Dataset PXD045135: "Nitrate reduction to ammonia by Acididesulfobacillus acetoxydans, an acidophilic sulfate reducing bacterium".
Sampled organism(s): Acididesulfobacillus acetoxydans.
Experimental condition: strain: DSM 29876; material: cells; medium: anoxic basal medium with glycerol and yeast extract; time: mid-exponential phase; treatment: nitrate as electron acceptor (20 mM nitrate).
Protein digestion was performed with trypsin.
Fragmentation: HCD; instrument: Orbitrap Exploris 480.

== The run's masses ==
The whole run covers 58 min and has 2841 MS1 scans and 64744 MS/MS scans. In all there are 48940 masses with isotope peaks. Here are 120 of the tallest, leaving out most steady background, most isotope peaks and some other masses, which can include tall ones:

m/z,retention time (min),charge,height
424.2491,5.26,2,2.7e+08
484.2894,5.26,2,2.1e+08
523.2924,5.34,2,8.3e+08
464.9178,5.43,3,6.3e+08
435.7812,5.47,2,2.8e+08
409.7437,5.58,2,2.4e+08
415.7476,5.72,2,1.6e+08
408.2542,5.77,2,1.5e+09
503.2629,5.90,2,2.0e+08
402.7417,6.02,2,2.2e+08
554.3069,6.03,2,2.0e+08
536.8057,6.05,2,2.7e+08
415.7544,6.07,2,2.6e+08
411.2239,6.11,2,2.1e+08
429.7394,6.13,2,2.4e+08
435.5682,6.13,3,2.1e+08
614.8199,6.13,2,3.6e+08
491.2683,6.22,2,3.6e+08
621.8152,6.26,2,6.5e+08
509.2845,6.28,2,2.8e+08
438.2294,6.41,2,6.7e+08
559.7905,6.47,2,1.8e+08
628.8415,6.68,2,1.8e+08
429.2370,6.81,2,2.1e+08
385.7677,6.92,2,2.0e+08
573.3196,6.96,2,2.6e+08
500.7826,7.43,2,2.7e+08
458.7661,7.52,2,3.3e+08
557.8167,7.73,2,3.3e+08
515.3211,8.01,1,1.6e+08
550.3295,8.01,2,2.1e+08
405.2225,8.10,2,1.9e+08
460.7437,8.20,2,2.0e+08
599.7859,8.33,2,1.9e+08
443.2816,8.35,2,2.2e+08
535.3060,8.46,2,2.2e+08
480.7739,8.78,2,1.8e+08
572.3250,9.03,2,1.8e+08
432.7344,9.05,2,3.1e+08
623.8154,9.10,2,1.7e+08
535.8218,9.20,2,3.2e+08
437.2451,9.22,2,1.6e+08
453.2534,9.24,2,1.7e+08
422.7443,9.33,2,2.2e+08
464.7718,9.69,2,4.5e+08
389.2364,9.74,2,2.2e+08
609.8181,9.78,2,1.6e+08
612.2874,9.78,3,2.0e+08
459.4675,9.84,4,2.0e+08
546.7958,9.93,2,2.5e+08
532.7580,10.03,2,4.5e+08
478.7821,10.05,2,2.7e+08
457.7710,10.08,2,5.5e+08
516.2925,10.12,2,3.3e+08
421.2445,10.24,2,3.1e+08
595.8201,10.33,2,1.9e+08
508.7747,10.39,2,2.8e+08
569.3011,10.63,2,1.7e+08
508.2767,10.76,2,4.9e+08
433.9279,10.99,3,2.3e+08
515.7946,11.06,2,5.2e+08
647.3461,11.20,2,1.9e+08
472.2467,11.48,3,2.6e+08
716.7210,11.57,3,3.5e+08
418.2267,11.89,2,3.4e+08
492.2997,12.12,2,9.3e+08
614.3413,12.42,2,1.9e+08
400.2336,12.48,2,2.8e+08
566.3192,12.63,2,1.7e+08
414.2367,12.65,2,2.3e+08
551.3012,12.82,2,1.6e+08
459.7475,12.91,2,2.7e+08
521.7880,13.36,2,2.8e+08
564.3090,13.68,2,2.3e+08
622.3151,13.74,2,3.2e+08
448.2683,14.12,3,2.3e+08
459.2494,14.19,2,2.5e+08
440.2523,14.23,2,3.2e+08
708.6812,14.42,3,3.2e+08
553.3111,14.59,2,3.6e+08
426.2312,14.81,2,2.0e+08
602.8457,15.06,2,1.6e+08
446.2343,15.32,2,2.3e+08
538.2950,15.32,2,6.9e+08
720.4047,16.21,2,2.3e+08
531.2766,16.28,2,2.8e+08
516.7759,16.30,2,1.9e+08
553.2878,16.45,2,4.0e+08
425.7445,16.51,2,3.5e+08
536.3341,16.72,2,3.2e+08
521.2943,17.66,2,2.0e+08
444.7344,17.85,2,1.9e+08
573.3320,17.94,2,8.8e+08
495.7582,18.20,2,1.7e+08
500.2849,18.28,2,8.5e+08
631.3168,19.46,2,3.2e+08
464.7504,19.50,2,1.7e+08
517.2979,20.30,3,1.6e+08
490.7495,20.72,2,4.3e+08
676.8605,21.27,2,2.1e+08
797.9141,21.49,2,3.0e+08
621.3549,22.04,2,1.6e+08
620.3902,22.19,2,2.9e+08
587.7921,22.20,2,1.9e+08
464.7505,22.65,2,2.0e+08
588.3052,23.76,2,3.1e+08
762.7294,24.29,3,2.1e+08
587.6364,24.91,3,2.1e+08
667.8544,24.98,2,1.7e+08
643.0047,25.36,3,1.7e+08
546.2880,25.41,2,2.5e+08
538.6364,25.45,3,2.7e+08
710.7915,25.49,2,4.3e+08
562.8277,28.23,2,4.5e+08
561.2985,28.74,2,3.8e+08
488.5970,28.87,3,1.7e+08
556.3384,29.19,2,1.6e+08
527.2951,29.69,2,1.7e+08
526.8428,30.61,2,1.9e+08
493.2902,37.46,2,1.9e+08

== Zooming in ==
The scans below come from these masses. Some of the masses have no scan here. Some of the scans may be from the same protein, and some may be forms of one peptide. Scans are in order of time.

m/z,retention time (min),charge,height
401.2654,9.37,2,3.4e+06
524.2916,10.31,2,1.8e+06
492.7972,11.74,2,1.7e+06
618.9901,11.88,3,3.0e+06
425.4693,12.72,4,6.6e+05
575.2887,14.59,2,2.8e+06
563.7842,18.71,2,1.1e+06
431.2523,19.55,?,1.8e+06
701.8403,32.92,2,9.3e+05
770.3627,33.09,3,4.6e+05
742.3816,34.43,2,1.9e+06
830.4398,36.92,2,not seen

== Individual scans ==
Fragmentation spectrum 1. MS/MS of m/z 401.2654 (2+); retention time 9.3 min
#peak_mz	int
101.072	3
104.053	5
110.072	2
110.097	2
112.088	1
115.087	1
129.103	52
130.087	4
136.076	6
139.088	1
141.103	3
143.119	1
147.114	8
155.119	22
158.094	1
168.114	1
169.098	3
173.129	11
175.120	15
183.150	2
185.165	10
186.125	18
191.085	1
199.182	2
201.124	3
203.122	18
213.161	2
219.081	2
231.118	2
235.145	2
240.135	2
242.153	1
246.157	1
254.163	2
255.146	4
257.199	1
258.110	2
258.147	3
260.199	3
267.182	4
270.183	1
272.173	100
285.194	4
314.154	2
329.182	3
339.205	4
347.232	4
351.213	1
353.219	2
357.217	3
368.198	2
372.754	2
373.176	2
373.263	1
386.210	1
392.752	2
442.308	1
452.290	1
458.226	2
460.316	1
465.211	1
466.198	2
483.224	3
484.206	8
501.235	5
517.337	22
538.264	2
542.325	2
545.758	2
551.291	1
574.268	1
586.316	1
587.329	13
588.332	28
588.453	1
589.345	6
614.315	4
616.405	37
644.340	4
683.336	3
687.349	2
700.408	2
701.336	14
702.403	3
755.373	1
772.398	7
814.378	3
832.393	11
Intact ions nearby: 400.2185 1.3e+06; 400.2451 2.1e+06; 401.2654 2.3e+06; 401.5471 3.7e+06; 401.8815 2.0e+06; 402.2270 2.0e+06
Top candidate: GKVGLSIK
Probability correct: 99%
Source protein: S1 domain profile (DEACI_0540, A0A8S0XAI8)
Fragment annotation: y1-H2O 129.103, y6 616.405, y5 517.337, b2 186.125, y1 147.114, y3 347.232, y1-NH3 130.087, b3 285.194, b3-H2O 267.182, b2-NH3 169.098, GLS internal 258.147, y2 260.199, VGLS internal 357.217, GLS-H2O internal 240.135, y7++ 372.754, precursor-NH3++ 392.752, VGL internal 270.183, y4-H2O 442.308, a3 257.199, b2-H2O 168.114, y4 460.316

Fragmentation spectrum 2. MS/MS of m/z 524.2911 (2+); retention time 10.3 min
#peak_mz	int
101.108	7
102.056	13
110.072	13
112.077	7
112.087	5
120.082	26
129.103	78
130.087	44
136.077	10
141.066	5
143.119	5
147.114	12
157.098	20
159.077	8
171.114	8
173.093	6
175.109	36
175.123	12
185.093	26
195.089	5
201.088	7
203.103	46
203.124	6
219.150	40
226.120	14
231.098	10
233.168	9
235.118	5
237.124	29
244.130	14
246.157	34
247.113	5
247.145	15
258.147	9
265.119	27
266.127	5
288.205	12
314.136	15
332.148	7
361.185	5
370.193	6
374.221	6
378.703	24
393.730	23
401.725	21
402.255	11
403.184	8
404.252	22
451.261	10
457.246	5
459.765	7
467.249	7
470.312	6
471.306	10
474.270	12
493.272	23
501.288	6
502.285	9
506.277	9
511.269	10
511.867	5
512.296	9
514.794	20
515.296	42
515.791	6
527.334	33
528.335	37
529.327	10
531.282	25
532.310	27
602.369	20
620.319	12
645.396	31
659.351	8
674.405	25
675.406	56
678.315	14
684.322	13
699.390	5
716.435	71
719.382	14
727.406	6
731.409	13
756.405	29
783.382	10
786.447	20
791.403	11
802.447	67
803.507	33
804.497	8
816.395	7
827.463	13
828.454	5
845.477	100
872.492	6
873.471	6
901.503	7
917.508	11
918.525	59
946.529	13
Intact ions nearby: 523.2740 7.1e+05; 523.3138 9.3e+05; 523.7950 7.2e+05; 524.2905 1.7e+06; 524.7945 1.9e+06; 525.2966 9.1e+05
Top candidate: TTEAIQSGLK
Probability correct: 99%
Source protein: ATPase (DEACI_0020, A0A8S0W1J7)
Fragment annotation: y8 845.477, y1-H2O 129.103, y7 716.435, b2 203.103, y1-NH3 130.087, a2 175.109, y6 645.396, y5 532.310, b2-H2O 185.093, y4 404.252, b3-H2O 314.136, y8-H2O 827.463, imm(E) 102.056, y9 946.529, y1 147.114, y5-NH3++ 258.147, b4 403.184, imm(K) 101.108, b3 332.148, y8-NH3 828.454

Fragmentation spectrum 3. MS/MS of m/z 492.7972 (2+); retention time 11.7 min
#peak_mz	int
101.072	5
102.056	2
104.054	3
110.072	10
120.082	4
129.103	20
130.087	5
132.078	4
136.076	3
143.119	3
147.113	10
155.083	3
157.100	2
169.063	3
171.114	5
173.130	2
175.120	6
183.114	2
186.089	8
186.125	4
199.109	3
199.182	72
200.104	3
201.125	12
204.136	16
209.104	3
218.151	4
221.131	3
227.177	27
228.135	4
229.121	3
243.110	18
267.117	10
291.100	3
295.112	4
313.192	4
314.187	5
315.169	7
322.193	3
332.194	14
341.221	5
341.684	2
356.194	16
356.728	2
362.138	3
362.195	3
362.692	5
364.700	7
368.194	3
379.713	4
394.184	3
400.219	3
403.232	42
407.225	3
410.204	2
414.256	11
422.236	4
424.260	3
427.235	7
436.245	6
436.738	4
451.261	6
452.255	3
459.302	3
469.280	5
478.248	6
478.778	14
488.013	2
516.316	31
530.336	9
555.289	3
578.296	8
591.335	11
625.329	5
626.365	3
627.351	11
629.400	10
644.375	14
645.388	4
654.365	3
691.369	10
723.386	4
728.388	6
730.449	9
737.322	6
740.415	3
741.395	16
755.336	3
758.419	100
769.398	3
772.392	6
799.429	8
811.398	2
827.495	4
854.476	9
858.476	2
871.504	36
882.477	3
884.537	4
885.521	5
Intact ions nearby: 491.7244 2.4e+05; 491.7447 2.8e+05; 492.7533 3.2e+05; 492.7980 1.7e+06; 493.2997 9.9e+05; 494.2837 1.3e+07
Top candidate: ILNQIAQGK
Probability correct: 99%
Source protein: ATPase (DEACI_0020, A0A8S0W1J7)
Fragment annotation: y7 758.419, a2 199.182, y4 403.232, y8 871.504, y5 516.316, b2 227.177, y1-H2O 129.103, NQ internal 243.110, LNQ internal 356.194, y7-NH3 741.395, y2 204.136, y6 644.375, y3 332.194, y6-NH3 627.351, y1 147.113, y8-NH3 854.476, QG internal 186.089, y3-NH3 315.169, NQIA internal 427.235, b3 341.221, b4 469.280, y1-NH3 130.087, y3-H2O 314.187, imm(Q) 101.072, y2-H2O 186.125, LN internal 228.135, y7++ 379.713, AQ internal 200.104, b4-NH3 452.255

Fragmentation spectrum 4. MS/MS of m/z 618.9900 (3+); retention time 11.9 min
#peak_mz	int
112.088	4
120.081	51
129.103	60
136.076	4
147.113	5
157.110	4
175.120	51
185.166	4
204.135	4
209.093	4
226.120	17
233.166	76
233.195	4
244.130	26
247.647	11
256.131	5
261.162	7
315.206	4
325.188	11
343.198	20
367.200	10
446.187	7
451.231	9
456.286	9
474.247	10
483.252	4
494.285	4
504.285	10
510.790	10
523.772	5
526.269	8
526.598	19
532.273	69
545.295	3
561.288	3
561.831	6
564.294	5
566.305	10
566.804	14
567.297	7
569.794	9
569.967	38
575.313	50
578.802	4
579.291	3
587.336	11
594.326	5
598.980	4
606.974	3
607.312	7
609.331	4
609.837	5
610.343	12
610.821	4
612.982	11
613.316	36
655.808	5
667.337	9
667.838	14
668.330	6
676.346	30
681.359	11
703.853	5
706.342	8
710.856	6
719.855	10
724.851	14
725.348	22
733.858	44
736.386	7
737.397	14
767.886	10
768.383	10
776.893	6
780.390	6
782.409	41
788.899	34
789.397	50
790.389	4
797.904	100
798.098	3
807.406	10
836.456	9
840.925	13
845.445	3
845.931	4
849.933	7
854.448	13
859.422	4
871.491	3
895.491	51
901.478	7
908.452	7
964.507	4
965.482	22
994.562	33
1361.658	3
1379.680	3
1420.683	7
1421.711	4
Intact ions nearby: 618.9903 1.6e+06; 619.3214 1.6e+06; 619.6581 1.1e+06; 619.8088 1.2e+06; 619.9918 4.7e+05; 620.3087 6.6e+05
Top candidate: FIKDSDERQLEYRR
Probability correct: 99%
Source protein: S1 domain profile (DEACI_0540, A0A8S0XAI8)
Fragment annotation: y12++ 797.904, a2 233.166, y12+++ 532.273, y1 175.120, imm(F) 120.081, y12-NH3++ 789.397, y8++ 575.313, y11++ 733.858, y13+++ 569.967, precursor-NH3+++ 613.316, y12-H2O++ 788.899, y10++ 676.346, b4-NH3++ 244.130, y11-NH3++ 725.348, y8-NH3++ 566.804, y11-H2O++ 724.851, y10-H2O++ isotope 667.838, b13++ 840.925, y13++ 854.448, y3++ 247.647, precursor-H2O+++ 612.982, b4 504.285, y8-H2O++ 566.305, y7++ 510.790, y10-H2O++ 667.337, b6 706.342, b2 261.162, KDSD internal 446.187, y1-H2O 157.110, y13-NH3++ 845.931, y3 494.285, imm(Y) 136.076, imm(R-NH3) 112.088, y13-H2O++ 845.445
Probable second peptide in the scan: DKVITSGGIYGK/2 at m/z 619.35, with y1 147.113, y2 204.135, b3 343.198, y3 367.200, b4 456.286, y6 594.326, y7 681.359, y8 782.409, b9 871.491, y9 895.491, y10 994.562

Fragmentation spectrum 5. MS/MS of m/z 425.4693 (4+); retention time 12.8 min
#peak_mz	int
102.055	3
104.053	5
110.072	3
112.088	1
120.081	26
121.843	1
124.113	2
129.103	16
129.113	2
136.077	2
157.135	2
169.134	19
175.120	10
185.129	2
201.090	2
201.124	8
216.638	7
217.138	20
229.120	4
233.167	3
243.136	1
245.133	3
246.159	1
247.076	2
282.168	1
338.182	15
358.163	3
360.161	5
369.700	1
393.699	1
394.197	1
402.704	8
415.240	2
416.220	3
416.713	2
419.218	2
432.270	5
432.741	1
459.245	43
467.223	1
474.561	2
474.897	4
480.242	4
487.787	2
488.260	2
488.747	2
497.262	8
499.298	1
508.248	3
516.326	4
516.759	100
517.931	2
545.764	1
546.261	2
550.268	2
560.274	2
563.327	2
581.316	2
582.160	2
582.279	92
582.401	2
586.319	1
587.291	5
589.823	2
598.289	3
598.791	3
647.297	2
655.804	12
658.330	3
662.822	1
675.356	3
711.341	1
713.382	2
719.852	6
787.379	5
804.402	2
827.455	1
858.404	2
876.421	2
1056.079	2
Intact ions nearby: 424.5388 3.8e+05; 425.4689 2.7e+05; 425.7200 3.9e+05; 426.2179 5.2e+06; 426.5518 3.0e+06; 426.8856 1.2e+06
Compared with scan 4, this peptide measures about 156.10 Da lighter. The peaks in common include that scan's y1. Shifted by that mass, divided by the ion's charge: scan 4's y3 to 338.182 (y2 here), y7++ to 432.741 (y6++ here), y8++ to 497.262 (y7++ here), y10++ to 598.289 (y9++ here), y11++ to 655.804 (y10++ here).
Top candidate: FIKDSDERQLEYR
Probability correct: 99%
Source protein: S1 domain profile (DEACI_0540, A0A8S0XAI8)
Fragment annotation: imm(F) 120.081, y2 338.182, y10++ 655.804, y1 175.120, y7++ 497.262, y11++ 719.852, y11+++ 480.242, a2 233.167, imm(E) 102.055, y9++ isotope 598.791, y9++ 598.289, y10-NH3++ 647.297, b9++ 560.274, y7-NH3++ 488.747, y7-H2O++ 488.260, y8-NH3++ 546.261, y12+++ 517.931, imm(R) 129.113, imm(Y) 136.077, y3 467.223, imm(R-NH3) 112.088, y11-NH3++ 711.341, y8-H2O++ 545.764, y6++ 432.741
Probable second peptide in the scan: IMDIEAGDTRR/3 at m/z 426.22, with b2 245.133, b3 360.161, y3 432.270, y6 675.356, y7 804.402

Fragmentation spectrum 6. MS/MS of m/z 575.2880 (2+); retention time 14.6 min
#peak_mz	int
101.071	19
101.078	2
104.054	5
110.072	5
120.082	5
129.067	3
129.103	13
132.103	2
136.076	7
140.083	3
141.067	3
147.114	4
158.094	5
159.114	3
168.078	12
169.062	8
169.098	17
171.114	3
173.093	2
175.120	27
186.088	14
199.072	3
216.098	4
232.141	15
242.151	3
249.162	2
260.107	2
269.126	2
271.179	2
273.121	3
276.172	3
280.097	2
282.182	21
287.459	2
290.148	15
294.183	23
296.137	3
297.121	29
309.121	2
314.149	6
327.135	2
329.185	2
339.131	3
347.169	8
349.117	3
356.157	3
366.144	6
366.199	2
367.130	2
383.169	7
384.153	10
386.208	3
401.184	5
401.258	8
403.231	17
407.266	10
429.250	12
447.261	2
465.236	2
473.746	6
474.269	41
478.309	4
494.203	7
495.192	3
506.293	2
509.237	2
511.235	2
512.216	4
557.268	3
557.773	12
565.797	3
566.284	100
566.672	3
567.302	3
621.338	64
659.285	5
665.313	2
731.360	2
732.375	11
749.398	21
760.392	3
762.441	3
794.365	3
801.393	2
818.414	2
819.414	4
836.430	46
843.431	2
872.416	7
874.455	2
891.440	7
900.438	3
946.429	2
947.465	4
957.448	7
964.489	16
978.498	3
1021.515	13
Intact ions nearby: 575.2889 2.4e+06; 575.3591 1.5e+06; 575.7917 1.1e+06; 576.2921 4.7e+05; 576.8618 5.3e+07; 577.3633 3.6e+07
Top candidate: QGQSQFALDR
Probability correct: 99%
Source protein: Heptaprenyl diphosphate synthase component 2 (DEACI_0424, A0A8S0Y1Q2)
Fragment annotation: precursor-H2O++ 566.284, y5 621.338, y7 836.430, y4 474.269, b3-NH3 297.121, y1 175.120, y6 749.398, a1 101.071, y3 403.231, y8 964.489, y2 290.148, b2 186.088, y9 1021.515, b2-H2O 168.078, y6-NH3 732.375, b4-NH3 384.153, b2-NH3 169.062, b4-H2O 383.169, b9-H2O 957.448, b3 314.149, y8-H2O++ 473.746, b6-NH3 659.285, b4 401.184, a2 158.094, imm(F) 120.082, y8-NH3 947.465, b5-NH3 512.216, QS internal 216.098, y2-NH3 273.121, b3-H2O 296.137, y3-NH3 386.208, y6-H2O++ 366.199, y7-H2O 818.414

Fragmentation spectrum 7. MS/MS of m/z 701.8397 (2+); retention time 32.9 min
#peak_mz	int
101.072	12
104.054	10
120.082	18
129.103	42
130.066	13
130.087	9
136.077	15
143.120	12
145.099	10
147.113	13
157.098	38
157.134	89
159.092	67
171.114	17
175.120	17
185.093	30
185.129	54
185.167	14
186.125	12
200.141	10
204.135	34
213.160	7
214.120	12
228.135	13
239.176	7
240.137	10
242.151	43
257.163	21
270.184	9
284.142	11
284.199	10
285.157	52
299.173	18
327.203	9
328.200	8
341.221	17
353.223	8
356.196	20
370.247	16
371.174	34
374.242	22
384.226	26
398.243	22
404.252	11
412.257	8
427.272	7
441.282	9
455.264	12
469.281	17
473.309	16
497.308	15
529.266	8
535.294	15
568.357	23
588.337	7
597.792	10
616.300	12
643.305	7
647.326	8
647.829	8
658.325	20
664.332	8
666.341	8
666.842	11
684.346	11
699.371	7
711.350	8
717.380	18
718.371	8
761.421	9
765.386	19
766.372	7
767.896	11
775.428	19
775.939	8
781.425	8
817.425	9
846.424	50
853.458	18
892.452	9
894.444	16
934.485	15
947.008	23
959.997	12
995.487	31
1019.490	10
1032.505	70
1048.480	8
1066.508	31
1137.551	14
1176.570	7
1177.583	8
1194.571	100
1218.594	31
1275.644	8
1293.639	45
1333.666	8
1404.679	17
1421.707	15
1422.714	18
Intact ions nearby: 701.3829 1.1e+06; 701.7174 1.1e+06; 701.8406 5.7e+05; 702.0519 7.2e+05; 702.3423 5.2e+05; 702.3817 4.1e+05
Top candidate: SPWWEEDVGIGK
Probability correct: 99%
Source protein: Uncharacterized protein (DEACI_0070, A0A8S0W1K7)
Fragment annotation: y9 1032.505, imm(W) 159.092, y8 846.424, y1-H2O 129.103, a2 157.098, b3 371.174, y2 204.135, y10 1218.594, b2 185.093, y4 374.242, y11++ 658.325, y7 717.380, y5 473.309, GIG internal 228.135, y1 147.113, y2-H2O 186.125, y1-NH3 130.087, VGIG internal 327.203, VGI internal 270.184, y6 588.337, y7-H2O 699.371
Probable second peptide in the scan: LAGGVAVIQVGAATETEMKEK/3 at m/z 701.38, with b2 185.129, b3 242.151, b4 299.173, b5 398.243, y3 404.252, b6 469.281, y4 535.294, y5 664.332, y6 765.386, y9 1066.508, y10 1137.551, y11 1194.571, y12 1293.639, y13 1421.707

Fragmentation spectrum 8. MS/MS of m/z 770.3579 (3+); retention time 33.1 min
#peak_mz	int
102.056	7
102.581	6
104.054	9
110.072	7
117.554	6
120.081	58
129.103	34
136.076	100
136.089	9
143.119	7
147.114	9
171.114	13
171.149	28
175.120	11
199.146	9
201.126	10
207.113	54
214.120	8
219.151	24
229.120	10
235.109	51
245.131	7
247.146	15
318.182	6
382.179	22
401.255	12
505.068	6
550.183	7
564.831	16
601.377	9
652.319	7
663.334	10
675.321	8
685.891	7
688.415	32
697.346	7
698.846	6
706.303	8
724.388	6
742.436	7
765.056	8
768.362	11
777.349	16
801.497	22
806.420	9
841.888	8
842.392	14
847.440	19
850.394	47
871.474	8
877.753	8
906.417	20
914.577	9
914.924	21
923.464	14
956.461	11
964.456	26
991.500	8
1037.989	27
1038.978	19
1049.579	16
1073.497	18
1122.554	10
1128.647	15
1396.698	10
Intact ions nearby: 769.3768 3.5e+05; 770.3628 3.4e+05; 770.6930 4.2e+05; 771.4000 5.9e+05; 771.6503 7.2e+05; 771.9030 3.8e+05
Top candidate: YAFVEPMFRDYLAKDSNNE
Probability correct: 90%
Source protein: ATPase (DEACI_0020, A0A8S0W1J7)
Fragment annotation: imm(Y) 136.076, imm(F) 120.081, a2 207.113, b2 235.109, y14++ 850.394, y17++ 1037.989, y16++ 964.456, FV-CO internal 219.151, b3 382.179, y15++ 914.924, y15-NH3++ 906.417, y18++ 1073.497, y7 777.349, FV internal 247.146, y14-NH3++ isotope 842.392, VE internal 229.120, VE-CO internal 201.126, imm(M) 104.054, y6 706.303, y14-NH3++ 841.888, imm(E) 102.056, AFV internal 318.182

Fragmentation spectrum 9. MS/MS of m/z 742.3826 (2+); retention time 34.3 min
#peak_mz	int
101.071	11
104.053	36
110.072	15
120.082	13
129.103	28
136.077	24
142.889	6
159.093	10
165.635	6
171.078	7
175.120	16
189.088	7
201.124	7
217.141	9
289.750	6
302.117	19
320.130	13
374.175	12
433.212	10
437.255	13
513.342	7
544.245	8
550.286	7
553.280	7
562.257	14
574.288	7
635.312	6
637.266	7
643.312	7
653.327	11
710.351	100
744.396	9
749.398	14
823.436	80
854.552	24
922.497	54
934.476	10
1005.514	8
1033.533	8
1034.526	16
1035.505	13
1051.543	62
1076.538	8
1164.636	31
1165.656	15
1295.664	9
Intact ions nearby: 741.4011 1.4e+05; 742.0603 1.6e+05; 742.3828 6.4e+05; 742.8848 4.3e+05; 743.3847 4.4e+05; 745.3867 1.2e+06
Top candidate: TSMLEVLGTDYVR
Probability correct: 99%
Source protein: Binding-protein-dependent transport system inner membrane component (DEACI_2837, A0A8S0WPU0)
Fragment annotation: y6 710.351, y7 823.436, y9 1051.543, y8 922.497, imm(M) 104.053, y10 1164.636, imm(Y) 136.077, b3-H2O 302.117, y1 175.120, y9-NH3 1034.526, b5 562.257, y3 437.255, b3 320.130, MLE internal 374.175, y5 653.327, b4 433.212, y11 1295.664, y9-H2O 1033.533, b5-H2O 544.245, b2-H2O 171.078, b2 189.088, b6-H2O 643.312, y5-H2O 635.312

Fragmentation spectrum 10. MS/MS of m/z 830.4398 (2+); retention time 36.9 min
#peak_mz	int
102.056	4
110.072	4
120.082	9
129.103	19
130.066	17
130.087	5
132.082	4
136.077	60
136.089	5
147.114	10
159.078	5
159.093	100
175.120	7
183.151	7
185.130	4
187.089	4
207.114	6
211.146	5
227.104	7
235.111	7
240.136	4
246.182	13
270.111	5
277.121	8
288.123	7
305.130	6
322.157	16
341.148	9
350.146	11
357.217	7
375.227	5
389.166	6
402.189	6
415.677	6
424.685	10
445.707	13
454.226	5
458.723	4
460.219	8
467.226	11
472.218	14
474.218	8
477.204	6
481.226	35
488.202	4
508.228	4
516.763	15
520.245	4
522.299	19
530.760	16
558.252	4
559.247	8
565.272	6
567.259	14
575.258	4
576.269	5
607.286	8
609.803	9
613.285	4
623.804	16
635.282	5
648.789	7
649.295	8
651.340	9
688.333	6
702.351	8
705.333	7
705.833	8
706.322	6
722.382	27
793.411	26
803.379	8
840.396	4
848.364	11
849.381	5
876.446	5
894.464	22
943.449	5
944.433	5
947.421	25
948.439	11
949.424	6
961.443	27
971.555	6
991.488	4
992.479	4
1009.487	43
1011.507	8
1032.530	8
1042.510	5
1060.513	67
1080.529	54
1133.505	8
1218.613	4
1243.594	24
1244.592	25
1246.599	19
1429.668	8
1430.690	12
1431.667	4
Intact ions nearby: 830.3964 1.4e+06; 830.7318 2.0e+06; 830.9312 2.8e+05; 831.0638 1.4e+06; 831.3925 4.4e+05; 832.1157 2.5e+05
Top candidate: unknown
Part of the spectrum fits: IPENPHDSAVWYADTAAEFEVK/3 at m/z 830.40, with y1 147.114, b2 211.146, y2 246.182, y3 375.227, y7 793.411, b9 961.443, y9 1009.487, b10 1060.513, y12 1429.668

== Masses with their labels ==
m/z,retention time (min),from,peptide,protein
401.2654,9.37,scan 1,GKVGLSIK,S1 domain profile (A0A8S0XAI8)
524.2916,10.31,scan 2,TTEAIQSGLK,ATPase (A0A8S0W1J7)
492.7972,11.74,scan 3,ILNQIAQGK,ATPase (A0A8S0W1J7)
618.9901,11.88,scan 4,FIKDSDERQLEYRR,S1 domain profile (A0A8S0XAI8)
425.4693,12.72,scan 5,FIKDSDERQLEYR,S1 domain profile (A0A8S0XAI8)
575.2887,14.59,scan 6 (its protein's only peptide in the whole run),QGQSQFALDR,Heptaprenyl diphosphate synthase component 2 (A0A8S0Y1Q2) (rests on one peptide)
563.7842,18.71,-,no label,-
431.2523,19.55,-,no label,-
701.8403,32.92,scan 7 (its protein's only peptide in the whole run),SPWWEEDVGIGK,Uncharacterized protein (A0A8S0W1K7) (rests on one peptide)
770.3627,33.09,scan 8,YAFVEPMFRDYLAKDSNNE,ATPase (A0A8S0W1J7)
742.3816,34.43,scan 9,TSMLEVLGTDYVR,Binding-protein-dependent transport system inner membrane component (A0A8S0WPU0)
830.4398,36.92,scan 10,no label,-

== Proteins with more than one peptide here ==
- Scans 1, 4 and 5: 3 peptides of S1 domain profile (DEACI_0540, A0A8S0XAI8). These scans cover residues 67-74 and 100-113 of its 127 residues.
- Scans 2, 3 and 8: 3 peptides of ATPase (DEACI_0020, A0A8S0W1J7). These scans cover residues 97-106, 314-322 and 355-373 of its 373 residues.